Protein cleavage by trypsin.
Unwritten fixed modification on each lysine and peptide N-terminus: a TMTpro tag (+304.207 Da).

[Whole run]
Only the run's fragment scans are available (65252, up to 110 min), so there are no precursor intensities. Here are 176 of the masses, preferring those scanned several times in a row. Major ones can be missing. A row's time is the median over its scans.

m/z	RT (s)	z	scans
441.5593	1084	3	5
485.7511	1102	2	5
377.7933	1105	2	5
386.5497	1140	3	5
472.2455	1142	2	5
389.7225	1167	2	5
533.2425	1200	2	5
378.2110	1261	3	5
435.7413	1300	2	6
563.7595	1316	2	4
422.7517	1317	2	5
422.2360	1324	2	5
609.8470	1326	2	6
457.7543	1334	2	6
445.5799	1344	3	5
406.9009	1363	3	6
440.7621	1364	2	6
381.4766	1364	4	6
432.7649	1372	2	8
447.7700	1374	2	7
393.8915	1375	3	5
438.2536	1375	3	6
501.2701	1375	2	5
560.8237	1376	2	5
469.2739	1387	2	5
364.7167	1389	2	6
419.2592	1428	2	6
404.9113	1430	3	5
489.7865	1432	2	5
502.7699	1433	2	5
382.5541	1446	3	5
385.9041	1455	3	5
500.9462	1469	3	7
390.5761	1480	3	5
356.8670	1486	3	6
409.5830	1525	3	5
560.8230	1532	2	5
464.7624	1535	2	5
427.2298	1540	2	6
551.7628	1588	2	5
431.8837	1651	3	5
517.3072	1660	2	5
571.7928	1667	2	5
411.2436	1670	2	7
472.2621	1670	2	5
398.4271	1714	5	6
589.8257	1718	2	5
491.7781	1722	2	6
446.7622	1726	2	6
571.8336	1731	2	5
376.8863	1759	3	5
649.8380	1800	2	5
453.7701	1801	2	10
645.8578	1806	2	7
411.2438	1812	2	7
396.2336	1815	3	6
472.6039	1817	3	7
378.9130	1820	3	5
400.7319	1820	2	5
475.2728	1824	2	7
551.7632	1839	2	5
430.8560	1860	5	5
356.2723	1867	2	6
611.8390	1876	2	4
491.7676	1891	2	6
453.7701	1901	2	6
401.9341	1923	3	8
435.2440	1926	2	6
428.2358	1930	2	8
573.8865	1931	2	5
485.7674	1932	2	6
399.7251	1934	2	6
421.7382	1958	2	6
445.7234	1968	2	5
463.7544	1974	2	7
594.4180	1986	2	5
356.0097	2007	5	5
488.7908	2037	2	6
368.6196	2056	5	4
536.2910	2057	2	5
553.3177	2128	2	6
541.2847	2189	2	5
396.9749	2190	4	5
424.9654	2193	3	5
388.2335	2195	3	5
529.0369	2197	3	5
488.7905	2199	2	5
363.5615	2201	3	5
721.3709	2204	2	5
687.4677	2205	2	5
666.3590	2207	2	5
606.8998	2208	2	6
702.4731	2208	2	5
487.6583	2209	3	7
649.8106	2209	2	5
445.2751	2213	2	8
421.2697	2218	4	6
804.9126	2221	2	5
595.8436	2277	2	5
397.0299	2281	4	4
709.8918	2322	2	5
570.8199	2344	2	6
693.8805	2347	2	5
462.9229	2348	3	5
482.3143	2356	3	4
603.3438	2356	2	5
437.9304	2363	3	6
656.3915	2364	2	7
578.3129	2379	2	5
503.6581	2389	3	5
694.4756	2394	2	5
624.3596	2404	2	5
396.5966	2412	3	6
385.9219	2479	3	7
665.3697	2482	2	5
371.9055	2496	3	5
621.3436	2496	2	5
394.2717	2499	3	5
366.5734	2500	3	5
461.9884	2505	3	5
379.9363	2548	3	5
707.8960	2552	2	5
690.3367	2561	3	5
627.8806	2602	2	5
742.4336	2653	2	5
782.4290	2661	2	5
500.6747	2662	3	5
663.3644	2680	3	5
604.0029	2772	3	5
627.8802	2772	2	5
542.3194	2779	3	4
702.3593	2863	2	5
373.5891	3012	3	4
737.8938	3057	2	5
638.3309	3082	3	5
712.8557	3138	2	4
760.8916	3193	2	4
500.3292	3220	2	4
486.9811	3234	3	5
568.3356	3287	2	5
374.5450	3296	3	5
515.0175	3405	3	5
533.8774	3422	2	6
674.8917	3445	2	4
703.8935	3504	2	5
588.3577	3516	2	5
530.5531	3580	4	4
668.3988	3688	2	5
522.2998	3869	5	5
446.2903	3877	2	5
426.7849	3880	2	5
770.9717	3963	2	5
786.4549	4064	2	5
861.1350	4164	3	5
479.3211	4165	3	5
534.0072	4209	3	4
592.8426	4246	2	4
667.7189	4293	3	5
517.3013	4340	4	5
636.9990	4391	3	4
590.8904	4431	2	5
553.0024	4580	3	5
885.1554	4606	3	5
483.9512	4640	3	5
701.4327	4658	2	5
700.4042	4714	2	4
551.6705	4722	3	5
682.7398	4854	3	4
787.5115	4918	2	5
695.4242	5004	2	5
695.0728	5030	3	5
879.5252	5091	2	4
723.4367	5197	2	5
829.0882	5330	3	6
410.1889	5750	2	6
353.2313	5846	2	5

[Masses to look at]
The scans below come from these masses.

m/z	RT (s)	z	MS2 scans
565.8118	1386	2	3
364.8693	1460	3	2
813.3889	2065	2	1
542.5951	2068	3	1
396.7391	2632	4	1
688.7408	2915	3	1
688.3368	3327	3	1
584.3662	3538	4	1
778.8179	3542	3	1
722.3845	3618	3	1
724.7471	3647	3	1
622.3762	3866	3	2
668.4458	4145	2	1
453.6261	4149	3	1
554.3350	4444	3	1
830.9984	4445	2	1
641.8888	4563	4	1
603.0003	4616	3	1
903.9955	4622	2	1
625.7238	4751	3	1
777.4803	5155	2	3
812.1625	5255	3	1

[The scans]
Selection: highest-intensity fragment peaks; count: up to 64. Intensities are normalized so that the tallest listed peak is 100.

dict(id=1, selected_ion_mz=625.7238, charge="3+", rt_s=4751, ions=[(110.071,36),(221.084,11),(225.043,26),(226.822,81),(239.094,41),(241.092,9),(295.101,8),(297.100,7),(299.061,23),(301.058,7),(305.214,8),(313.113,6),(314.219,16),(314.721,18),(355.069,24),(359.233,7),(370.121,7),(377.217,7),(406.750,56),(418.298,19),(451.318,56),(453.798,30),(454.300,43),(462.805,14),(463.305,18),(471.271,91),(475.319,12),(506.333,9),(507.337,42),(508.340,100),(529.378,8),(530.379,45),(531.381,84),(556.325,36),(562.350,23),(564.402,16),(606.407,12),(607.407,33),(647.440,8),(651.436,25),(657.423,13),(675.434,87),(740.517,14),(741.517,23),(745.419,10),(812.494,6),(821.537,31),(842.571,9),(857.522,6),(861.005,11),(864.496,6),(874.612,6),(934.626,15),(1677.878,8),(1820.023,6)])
First choice: GLSLHEIGLSLK
ID confidence: almost certain
Peaks accounted for:
ion	m/z
H immonium	110.071
whole tag	305.214
b5(2+)	406.750
y1	451.318
b6(2+)	471.271
b2	475.319
b8(2+)	556.325
b3	562.350
y2	564.402
a4	647.440
y3	651.436
b4-H2O	657.423
b4	675.434
b5	812.494
y5	821.537
y6	934.626

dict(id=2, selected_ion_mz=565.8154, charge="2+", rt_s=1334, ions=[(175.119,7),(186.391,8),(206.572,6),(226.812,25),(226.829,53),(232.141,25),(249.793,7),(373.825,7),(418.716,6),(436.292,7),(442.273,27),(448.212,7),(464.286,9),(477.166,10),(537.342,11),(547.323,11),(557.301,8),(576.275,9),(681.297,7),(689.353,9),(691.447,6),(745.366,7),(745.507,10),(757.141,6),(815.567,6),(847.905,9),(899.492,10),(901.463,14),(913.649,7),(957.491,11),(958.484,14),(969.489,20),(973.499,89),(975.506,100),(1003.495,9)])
First choice: HLQSEGR
ID confidence: almost certain
Peaks accounted for:
ion	m/z
y1	175.119
y2	232.141
b1	442.273
y4	448.212
b2-H2O	537.342
p-NH3(2+)	557.301
y5	576.275
y6	689.353
b5	899.492

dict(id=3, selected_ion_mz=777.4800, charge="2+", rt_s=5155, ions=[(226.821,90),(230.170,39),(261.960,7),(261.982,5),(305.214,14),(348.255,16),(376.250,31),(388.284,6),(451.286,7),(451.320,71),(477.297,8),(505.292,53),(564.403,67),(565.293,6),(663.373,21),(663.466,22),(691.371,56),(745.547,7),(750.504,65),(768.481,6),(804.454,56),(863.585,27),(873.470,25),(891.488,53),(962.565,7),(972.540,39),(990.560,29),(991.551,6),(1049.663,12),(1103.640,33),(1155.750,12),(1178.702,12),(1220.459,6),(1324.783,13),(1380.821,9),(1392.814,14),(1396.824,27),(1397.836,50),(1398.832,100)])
First choice: AEWLSVLK
ID confidence: almost certain
Peaks accounted for:
ion	m/z
whole tag	305.214
a1	348.255
b1	376.250
y1	451.320
a2	477.297
b2	505.292
y2	564.403
a3	663.373
y3	663.466
b3	691.371
y4	750.504
p-H2O(2+)	768.481
b4	804.454
y5	863.585
b5-H2O	873.470
b5	891.488
a6	962.565
b6-H2O	972.540
b6	990.560
y6	1049.663
b7	1103.640
y7	1178.702

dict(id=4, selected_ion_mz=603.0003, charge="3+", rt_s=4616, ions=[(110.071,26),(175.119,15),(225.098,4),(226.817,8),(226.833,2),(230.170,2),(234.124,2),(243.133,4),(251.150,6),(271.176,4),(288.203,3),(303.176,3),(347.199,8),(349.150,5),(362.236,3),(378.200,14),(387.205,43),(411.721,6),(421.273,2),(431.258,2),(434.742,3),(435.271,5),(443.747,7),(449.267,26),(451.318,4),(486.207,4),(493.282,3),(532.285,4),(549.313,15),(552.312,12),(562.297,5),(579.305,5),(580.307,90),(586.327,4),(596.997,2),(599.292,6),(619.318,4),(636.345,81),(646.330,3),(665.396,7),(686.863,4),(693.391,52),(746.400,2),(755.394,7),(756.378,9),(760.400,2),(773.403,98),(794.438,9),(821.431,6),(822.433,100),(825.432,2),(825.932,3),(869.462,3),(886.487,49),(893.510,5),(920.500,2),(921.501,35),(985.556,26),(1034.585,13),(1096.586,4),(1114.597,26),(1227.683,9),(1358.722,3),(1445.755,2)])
First choice: GSMIEVLHSNFIR
ID confidence: almost certain
Peaks accounted for:
ion	m/z
H immonium	110.071
y1	175.119
internal HS	225.098
internal IE	243.133
internal LH	251.150
y2-NH3	271.176
y2	288.203
internal SNF	349.150
b1	362.236
y6-H2O(2+)	378.200
y6(2+)	387.205
a2	421.273
b2-H2O	431.258
y7-H2O(2+)	434.742
y3	435.271
y7(2+)	443.747
b2	449.267
internal HSNF	486.207
y8(2+)	493.282
y4-NH3	532.285
y4	549.313
a3	552.312
b3-H2O	562.297
b3	580.307
b8(2+)	586.327
p-H2O(3+)	596.997
y5-NH3	619.318
y5	636.345
a4	665.396
b10(2+)	686.863
b4	693.391
y6-H2O	755.394
y6-NH3	756.378
b11(2+)	760.400
y6	773.403
a5	794.438
b5	822.433
y7-NH3	869.462
y7	886.487
a6	893.510
b6	921.501
y8	985.556
b7	1034.585
y9-H2O	1096.586
y9	1114.597
y10	1227.683
y11	1358.722
y12	1445.755

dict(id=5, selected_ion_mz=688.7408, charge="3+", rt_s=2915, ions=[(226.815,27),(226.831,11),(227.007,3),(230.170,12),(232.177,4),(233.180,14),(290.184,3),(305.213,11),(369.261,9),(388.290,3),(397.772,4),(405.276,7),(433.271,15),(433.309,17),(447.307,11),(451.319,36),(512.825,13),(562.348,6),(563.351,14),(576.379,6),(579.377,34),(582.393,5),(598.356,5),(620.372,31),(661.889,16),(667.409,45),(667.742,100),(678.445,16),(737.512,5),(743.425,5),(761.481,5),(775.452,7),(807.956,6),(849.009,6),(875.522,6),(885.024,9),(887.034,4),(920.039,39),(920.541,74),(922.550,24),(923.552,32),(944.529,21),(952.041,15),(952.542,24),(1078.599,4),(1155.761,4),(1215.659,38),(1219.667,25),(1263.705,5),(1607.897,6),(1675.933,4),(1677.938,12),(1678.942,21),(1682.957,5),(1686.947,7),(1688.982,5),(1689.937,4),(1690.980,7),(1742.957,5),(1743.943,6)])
First choice: KGVMTNM[+15.9949]VQK
ID confidence: almost certain
Peaks accounted for:
ion	m/z
whole tag	305.213
b1(2+)	369.261
b2(2+)	397.772
y1-H2O	433.309
b3(2+)	447.307
y1	451.319
b4(2+)	512.825
y2-NH3	562.348
b5(2+)	563.351
y2	579.377
b6(2+)	620.372
p-CH4SO(3+)	667.409
p-CH4SO(3+) M+1	667.742
y3	678.445
b1	737.512
b8(2+)	743.425
y4-CH4SO	761.481
y5-CH4SO	875.522
y9-CH4SO	1263.705

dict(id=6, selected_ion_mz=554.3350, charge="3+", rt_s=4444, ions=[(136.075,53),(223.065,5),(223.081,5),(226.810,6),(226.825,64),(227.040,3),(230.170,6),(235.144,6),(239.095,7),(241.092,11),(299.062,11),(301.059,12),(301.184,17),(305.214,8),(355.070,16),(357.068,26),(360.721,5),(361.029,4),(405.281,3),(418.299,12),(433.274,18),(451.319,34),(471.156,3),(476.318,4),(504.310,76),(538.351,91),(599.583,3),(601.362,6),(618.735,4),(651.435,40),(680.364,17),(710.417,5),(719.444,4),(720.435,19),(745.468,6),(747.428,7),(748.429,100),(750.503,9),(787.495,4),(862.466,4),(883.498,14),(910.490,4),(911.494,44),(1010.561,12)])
First choice: QAPFYVISK
ID confidence: almost certain
Peaks accounted for:
ion	m/z
Y immonium	136.075
whole tag	305.214
a1	405.281
b1	433.274
y1	451.319
a2	476.318
b2	504.310
y2	538.351
b3	601.362
y3	651.435
a4	720.435
b4	748.429
y4	750.503
a5	883.498
b5	911.494
b6	1010.561

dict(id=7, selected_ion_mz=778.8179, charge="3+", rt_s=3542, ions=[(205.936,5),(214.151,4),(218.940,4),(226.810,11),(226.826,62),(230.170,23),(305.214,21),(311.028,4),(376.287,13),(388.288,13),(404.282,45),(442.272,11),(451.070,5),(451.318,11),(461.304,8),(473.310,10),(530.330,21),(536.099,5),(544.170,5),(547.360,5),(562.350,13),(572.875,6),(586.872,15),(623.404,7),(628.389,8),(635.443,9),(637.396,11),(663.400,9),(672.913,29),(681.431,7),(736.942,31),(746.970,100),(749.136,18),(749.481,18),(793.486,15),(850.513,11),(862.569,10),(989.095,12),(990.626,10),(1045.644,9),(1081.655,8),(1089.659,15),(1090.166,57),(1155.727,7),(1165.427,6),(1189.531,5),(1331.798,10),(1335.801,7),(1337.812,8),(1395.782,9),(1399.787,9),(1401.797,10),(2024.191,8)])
First choice: HKANLTAQINKLA
ID confidence: almost certain
Peaks accounted for:
ion	m/z
whole tag	305.214
b1	442.272
b3(2+)	473.310
b4(2+)	530.330
b5(2+)	586.872
b6-H2O(2+)	628.389
y3	635.443
b6(2+)	637.396
b7(2+)	672.913
b8(2+)	736.942
y4	749.481
b9(2+)	793.486
b10(2+)	850.513
y5	862.569
y6	990.626

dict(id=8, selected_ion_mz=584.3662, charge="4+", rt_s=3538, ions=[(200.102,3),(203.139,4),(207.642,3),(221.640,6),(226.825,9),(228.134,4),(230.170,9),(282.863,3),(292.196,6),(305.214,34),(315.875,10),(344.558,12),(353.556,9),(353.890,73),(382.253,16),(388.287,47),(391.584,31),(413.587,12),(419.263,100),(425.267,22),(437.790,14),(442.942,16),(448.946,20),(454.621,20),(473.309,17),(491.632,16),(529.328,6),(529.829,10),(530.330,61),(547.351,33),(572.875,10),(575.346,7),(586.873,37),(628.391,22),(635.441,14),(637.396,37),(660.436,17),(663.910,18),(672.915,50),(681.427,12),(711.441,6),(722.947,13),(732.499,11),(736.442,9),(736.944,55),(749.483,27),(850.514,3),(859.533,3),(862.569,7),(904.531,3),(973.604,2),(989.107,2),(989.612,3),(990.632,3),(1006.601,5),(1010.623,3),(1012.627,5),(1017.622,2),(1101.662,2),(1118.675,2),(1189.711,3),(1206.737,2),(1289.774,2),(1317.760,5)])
Same neutral mass as scan 7, in a different charge state and at about the same time. Shared peaks include that scan's b6(2+), b7(2+), b8(2+), b10(2+), y3, y4, y5 and y6.
First choice: HKANLTAQINKLA
ID confidence: almost certain
Peaks accounted for:
ion	m/z
internal AQ	200.102
y2	203.139
b1(2+)	221.640
internal NL	228.134
b2(3+)	292.196
whole tag	305.214
b3(3+)	315.875
b4(3+)	353.890
b5(3+)	391.584
b6(3+)	425.267
b2(2+)	437.790
b7(3+)	448.946
b3(2+)	473.309
b8(3+)	491.632
b9(3+)	529.328
b4(2+)	530.330
internal NK	547.351
b5(2+)	586.873
b6-H2O(2+)	628.391
y3	635.441
b6(2+)	637.396
internal INK	660.436
b7-H2O(2+)	663.910
b7(2+)	672.915
b11(3+)	711.441
b8(2+)	736.944
y4	749.483
b10(2+)	850.514
y5	862.569
y6-NH3	973.604
y6	990.632

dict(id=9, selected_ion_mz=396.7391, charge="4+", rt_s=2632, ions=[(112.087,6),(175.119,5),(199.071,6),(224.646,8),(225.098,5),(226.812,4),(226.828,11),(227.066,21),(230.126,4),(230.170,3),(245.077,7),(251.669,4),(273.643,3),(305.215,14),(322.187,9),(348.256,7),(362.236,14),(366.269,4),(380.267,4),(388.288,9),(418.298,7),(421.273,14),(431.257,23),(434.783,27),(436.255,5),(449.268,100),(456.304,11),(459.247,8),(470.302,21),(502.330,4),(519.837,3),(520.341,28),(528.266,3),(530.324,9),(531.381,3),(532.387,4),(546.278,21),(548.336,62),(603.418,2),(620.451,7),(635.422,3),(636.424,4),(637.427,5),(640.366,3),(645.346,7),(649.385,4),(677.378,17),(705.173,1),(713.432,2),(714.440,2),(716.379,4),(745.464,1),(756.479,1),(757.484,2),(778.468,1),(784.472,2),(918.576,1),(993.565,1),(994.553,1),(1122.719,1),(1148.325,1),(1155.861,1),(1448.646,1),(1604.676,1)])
First choice: MKAVSHFR
ID confidence: almost certain
Peaks accounted for:
ion	m/z
R-NH3 immonium	112.087
y1	175.119
y3(2+)	230.126
y4(2+)	273.643
whole tag	305.215
y2	322.187
b2(2+)	434.783
b1	436.255
y3	459.247
b3(2+)	470.302
b4(2+)	519.837
y4-H2O	528.266
y4	546.278
internal KAV	603.418
y5	645.346
y6	716.379

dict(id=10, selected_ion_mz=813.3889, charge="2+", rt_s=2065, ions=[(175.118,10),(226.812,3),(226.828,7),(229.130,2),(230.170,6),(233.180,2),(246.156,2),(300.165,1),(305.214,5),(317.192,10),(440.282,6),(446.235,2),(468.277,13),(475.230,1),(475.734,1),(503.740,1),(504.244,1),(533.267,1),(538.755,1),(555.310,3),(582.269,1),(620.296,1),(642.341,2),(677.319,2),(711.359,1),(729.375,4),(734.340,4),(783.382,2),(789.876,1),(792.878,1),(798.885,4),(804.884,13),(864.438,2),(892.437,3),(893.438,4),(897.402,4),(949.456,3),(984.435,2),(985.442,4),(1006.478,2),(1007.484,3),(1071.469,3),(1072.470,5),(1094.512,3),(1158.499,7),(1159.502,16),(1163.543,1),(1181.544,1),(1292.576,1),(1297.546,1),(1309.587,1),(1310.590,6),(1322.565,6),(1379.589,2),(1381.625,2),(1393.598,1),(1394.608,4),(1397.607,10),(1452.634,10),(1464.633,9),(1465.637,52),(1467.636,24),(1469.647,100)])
First choice: YSSSYGGSSEAAR
ID confidence: almost certain
Peaks accounted for:
ion	m/z
y1	175.118
y2-NH3	229.130
y2	246.156
y3-NH3	300.165
whole tag	305.214
y3	317.192
a1	440.282
y4	446.235
b1	468.277
y5	533.267
b2	555.310
y6	620.296
b3	642.341
y7	677.319
b4-H2O	711.359
b4	729.375
y8	734.340
a5	864.438
b5	892.437
y9	897.402
b6	949.456
y10	984.435
b7	1006.478
b7 M+1	1007.484
y11	1071.469
y12	1158.499
b10	1309.587

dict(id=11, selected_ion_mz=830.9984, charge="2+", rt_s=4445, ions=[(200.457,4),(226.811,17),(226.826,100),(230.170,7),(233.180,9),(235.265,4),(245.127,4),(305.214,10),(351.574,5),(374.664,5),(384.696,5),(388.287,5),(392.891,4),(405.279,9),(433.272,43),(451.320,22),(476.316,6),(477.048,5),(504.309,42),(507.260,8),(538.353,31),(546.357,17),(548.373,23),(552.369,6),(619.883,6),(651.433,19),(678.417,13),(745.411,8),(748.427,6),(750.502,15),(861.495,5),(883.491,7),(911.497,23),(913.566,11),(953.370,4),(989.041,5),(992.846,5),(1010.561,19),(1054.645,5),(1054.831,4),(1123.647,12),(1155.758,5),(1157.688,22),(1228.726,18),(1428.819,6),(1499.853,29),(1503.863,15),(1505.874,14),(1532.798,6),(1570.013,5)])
Same neutral mass as scan 6, at another charge and at about the same time. Recurring here: that scan's b2, b4, b5, b6, y1, y2, y3 and y4.
First choice: QAPFYVISK
ID confidence: almost certain
Peaks accounted for:
ion	m/z
internal PF	245.127
whole tag	305.214
a1	405.279
b1	433.272
y1	451.320
a2	476.316
b2	504.309
internal PFYV	507.260
y2	538.353
y3	651.433
b4	748.427
y4	750.502
b5	911.497
y5	913.566
b6	1010.561
b7	1123.647
y7	1157.688
y8	1228.726

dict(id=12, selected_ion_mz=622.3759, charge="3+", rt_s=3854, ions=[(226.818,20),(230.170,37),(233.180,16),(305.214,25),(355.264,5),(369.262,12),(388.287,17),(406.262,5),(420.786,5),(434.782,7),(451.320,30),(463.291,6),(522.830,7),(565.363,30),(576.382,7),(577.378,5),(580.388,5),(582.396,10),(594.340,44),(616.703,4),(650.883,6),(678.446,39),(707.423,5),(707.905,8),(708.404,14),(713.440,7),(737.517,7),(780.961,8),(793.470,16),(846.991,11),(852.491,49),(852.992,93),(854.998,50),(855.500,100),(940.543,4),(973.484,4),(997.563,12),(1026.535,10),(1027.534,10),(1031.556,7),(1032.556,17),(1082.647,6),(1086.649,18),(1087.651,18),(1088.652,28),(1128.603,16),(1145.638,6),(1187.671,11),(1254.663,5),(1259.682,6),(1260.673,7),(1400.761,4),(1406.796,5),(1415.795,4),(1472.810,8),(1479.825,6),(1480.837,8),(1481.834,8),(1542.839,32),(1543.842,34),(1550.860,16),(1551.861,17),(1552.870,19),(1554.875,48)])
First choice: KMGFDLNK
ID confidence: almost certain
Peaks accounted for:
ion	m/z
whole tag	305.214
b1(2+)	369.262
b2(2+)	434.782
y1	451.320
b3(2+)	463.291
y2	565.363
b5(2+)	594.340
p-NH3(3+)	616.703
b6(2+)	650.883
y3	678.446
b7(2+)	707.905
b1	737.517
y4	793.470
y5	940.543
y6	997.563
y7	1128.603
b5	1187.671

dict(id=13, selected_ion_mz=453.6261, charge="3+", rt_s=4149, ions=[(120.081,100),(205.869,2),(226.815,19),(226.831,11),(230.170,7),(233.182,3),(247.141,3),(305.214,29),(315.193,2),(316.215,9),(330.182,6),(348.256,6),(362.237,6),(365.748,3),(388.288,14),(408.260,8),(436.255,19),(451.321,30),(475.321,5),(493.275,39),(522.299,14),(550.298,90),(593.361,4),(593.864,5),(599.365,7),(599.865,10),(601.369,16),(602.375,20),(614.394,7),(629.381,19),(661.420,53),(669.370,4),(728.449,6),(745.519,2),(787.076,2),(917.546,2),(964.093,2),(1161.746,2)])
First choice: GIRVPIMIR
ID confidence: about even
Peaks accounted for:
ion	m/z
whole tag	305.214
y5(2+)	315.193
b3(2+)	316.215
b1	362.237
b4(2+)	365.748
b2	475.321
b3-NH3	614.394
y5	629.381
y6	728.449

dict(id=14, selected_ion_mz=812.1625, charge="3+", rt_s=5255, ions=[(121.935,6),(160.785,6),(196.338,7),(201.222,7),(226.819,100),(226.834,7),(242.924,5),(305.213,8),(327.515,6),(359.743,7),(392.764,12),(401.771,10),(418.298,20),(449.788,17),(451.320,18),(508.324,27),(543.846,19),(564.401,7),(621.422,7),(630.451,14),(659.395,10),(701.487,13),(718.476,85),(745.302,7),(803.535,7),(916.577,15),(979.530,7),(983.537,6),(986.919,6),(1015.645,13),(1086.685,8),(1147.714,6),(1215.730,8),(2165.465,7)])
First choice: IVLATNVAETSLTVPGIK
ID confidence: almost certain
Peaks accounted for:
ion	m/z
whole tag	305.213
y4(2+)	359.743
b1	418.298
y1	451.320
y2	564.401
y3	621.422
b3	630.451
b4	701.487
y4	718.476
b6	916.577
b7	1015.645
b8	1086.685
b9	1215.730

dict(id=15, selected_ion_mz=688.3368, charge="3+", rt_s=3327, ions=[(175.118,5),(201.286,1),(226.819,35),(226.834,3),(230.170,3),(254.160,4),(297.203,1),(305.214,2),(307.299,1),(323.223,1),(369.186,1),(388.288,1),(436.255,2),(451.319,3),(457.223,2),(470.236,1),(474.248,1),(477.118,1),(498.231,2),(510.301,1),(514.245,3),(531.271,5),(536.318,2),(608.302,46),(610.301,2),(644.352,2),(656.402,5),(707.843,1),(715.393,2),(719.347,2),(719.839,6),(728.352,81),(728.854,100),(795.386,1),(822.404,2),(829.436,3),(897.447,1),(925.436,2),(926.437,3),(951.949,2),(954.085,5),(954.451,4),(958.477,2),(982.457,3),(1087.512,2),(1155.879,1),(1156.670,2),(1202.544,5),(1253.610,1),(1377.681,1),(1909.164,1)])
First choice: MGDPRDEENALGPMAR
ID confidence: almost certain
Peaks accounted for:
ion	m/z
y1	175.118
internal PR	254.160
whole tag	305.214
internal DPR	369.186
b1	436.255
y4-NH3	457.223
y4	474.248
internal PRDE	498.231
y5-NH3	514.245
y5	531.271
b3	608.302
y6	644.352
y7	715.393
y13-H2O(2+)	719.347
y13-NH3(2+)	719.839
y13(2+)	728.352
y13(2+) M+1	728.854
b12(2+)	795.386
y8	829.436
y9	958.477
y10	1087.512
y11	1202.544

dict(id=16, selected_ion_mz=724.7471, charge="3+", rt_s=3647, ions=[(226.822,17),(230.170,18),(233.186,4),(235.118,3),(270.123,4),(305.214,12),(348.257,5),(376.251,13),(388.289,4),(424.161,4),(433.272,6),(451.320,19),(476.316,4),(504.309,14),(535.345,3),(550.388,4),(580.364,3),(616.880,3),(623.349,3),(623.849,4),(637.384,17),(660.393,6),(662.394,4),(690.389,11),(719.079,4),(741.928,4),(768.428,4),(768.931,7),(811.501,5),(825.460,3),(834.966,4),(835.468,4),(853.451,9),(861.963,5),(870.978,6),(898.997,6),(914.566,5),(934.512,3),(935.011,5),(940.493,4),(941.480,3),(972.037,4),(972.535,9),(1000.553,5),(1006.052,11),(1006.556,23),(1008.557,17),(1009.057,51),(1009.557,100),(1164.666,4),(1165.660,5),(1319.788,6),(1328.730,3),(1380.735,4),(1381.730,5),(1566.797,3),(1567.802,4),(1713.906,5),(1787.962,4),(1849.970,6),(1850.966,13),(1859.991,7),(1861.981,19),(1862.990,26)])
First choice: AGAWYSYKGEK
ID confidence: almost certain
Peaks accounted for:
ion	m/z
whole tag	305.214
a1	348.257
b1	376.251
b2	433.272
y1	451.320
a3	476.316
b3	504.309
y4(2+)	535.345
y2	580.364
y5(2+)	616.880
y3	637.384
y6(2+)	660.393
a4	662.394
b4	690.389
p-NH3(3+)	719.079
y7(2+)	741.928
b8(2+)	768.428
b8(2+) M+1	768.931
a5	825.460
y8(2+)	834.966
y8(2+) M+1	835.468
b5	853.451
y9-NH3(2+)	861.963
y10(2+)	898.997
b6	940.493
y6	1319.788

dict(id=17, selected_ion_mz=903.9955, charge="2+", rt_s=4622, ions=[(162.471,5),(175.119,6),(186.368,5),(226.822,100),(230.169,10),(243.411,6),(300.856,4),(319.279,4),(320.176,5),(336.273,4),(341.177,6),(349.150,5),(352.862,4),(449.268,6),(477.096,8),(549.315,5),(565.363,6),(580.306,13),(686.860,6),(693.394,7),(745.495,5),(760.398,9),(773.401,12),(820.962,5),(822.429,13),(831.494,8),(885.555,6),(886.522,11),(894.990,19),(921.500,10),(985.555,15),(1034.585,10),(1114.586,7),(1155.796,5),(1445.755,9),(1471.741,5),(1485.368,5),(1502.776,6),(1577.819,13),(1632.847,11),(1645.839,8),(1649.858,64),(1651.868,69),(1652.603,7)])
The same neutral mass as scan 4, in a different charge state and at about the same time. Shared peaks include that scan's b10(2+), b11(2+), y1, y4, y6, y8, y9 and y12.
First choice: GSMIEVLHSNFIR
ID confidence: almost certain
Peaks accounted for:
ion	m/z
y1	175.119
internal SNF	349.150
b2	449.268
y4	549.315
b3	580.306
b10(2+)	686.860
b4	693.394
b11(2+)	760.398
y6	773.401
b5	822.429
p-H2O(2+)	894.990
b6	921.500
y8	985.555
b7	1034.585
y9	1114.586
y12	1445.755
b11-NH3	1502.776
b12	1632.847

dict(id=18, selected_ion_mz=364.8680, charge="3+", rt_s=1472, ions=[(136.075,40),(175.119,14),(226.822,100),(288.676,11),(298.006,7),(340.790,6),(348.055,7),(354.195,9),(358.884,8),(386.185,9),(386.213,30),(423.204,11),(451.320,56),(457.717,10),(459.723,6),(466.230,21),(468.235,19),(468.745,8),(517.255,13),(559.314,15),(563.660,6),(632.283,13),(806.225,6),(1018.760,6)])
First choice: RDMPGGR
ID confidence: highly likely
Peaks accounted for:
ion	m/z
y1	175.119
b2(2+)	288.676
b3(2+)	354.195
y4	386.213
y5	517.255
b2-NH3	559.314
y6	632.283

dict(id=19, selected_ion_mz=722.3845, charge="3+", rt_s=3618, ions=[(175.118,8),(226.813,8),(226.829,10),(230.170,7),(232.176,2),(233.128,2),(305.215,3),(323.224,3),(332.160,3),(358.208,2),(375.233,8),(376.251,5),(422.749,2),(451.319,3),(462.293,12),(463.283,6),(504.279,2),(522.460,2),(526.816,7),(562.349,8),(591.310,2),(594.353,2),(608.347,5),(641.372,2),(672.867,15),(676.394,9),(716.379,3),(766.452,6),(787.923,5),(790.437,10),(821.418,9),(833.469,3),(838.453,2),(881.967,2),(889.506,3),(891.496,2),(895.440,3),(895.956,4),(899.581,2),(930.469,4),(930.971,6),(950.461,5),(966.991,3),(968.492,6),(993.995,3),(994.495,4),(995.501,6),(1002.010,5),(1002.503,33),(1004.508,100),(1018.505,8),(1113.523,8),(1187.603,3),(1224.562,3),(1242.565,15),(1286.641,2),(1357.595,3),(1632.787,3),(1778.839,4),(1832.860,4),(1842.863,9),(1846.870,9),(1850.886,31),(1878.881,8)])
First choice: AKDEYEVMSESIR
ID confidence: almost certain
Peaks accounted for:
ion	m/z
y1	175.118
whole tag	305.215
y3-NH3	358.208
y3	375.233
b1	376.251
b3(2+)	462.293
y4	504.279
b4(2+)	526.816
y5	591.310
b5(2+)	608.347
b6(2+)	672.867
p-H2O(3+)	716.379
b8(2+)	787.923
y7	821.418
b10(2+)	895.956
b11-H2O(2+)	930.469
b11-NH3(2+)	930.971
y8	950.461
y9	1113.523
y10-H2O	1224.562
y10	1242.565
y11	1357.595

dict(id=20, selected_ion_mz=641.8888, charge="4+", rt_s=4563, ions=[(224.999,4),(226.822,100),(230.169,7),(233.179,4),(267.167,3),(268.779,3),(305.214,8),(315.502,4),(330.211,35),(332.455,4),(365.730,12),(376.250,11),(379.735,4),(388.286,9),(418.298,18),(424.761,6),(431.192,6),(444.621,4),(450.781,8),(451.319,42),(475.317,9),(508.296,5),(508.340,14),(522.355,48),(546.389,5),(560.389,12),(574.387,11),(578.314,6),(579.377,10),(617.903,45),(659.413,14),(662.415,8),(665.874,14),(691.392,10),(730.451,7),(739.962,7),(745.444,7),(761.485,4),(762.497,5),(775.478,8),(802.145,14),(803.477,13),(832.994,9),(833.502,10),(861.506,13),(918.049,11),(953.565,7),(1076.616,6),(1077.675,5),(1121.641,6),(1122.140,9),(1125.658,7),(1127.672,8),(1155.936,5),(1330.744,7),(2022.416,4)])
First choice: AVVLKDPFADGLAHAK
ID confidence: almost certain
Peaks accounted for:
ion	m/z
whole tag	305.214
y3(2+)	330.211
y4(2+)	365.730
b1	376.250
internal DPFA	431.192
y6(2+)	450.781
y1	451.319
b2	475.317
y7(2+)	508.296
y2	522.355
a3	546.389
b5(2+)	560.389
b3	574.387
b6(2+)	617.903
y3	659.413
y10(2+)	665.874
y4	730.451
b8(2+)	739.962
b9(2+)	775.478
b10(2+)	832.994
b10(2+) M+1	833.502
b11(2+)	861.506
b12(2+)	918.049
b13(2+)	953.565
y10	1330.744

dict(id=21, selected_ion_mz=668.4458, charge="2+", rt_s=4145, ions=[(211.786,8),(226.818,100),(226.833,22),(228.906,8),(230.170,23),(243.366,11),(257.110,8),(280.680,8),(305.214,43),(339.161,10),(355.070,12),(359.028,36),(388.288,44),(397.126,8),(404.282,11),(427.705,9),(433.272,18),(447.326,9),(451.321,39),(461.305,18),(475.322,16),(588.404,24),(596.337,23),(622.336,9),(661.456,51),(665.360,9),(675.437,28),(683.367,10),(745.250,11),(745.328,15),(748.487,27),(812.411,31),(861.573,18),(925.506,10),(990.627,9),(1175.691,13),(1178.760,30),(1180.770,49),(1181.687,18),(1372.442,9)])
First choice: GIISPLK
ID confidence: less likely
Peaks accounted for:
ion	m/z
whole tag	305.214
a2	447.326
y1	451.321
b2	475.322
b3	588.404
y3	661.456
b4	675.437
y4	748.487
y5	861.573

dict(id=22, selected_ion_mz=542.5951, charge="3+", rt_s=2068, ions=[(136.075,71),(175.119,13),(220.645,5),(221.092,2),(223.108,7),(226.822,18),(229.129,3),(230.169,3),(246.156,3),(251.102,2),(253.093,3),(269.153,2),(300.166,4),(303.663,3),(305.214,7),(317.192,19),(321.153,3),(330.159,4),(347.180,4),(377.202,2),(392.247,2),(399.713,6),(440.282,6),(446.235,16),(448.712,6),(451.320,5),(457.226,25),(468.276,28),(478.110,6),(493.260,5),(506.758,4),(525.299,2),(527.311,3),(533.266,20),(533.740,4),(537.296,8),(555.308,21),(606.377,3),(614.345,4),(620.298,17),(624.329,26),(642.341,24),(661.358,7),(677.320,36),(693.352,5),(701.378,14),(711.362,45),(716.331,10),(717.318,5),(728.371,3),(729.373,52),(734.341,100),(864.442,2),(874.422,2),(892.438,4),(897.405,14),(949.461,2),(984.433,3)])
Same neutral mass as scan 10, in a different charge state and at about the same time. Recurring here: that scan's y3, y4, y5, y6, y7, y8, y9 and y10.
First choice: YSSSYGGSSEAAR
ID confidence: almost certain
Peaks accounted for:
ion	m/z
Y immonium	136.075
y1	175.119
internal YG	221.092
internal SY-CO	223.108
y2-NH3	229.129
y2	246.156
internal SY	251.102
y3-NH3	300.166
whole tag	305.214
y3	317.192
y7-H2O(2+)	330.159
a1	440.282
y4	446.235
b1	468.276
a2	527.311
y5	533.266
b2-H2O	537.296
b2	555.308
a3	614.345
y6	620.298
b3-H2O	624.329
b3	642.341
y7	677.320
a4	701.378
b4-H2O	711.362
y8-H2O	716.331
y8-NH3	717.318
b4	729.373
y8	734.341
a5	864.442
b5-H2O	874.422
b5	892.438
y9	897.405
b6	949.461
y10	984.433

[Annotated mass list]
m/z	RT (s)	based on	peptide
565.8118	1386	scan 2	HLQSEGR
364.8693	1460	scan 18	RDMPGGR
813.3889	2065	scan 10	YSSSYGGSSEAAR
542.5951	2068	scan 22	YSSSYGGSSEAAR
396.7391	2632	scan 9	MKAVSHFR
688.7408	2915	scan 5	KGVMTNM[+15.9949]VQK
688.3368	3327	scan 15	MGDPRDEENALGPMAR
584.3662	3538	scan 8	HKANLTAQINKLA
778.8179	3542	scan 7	HKANLTAQINKLA
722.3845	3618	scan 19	AKDEYEVMSESIR
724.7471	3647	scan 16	AGAWYSYKGEK
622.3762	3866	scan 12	KMGFDLNK
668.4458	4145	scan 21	GIISPLK (only a guess)
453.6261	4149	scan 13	GIRVPIMIR (uncertain)
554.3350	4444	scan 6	QAPFYVISK
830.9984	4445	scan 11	QAPFYVISK
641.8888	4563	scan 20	AVVLKDPFADGLAHAK
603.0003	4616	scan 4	GSMIEVLHSNFIR
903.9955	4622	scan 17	GSMIEVLHSNFIR
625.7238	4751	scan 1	GLSLHEIGLSLK
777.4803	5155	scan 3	AEWLSVLK
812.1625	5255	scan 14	IVLATNVAETSLTVPGIK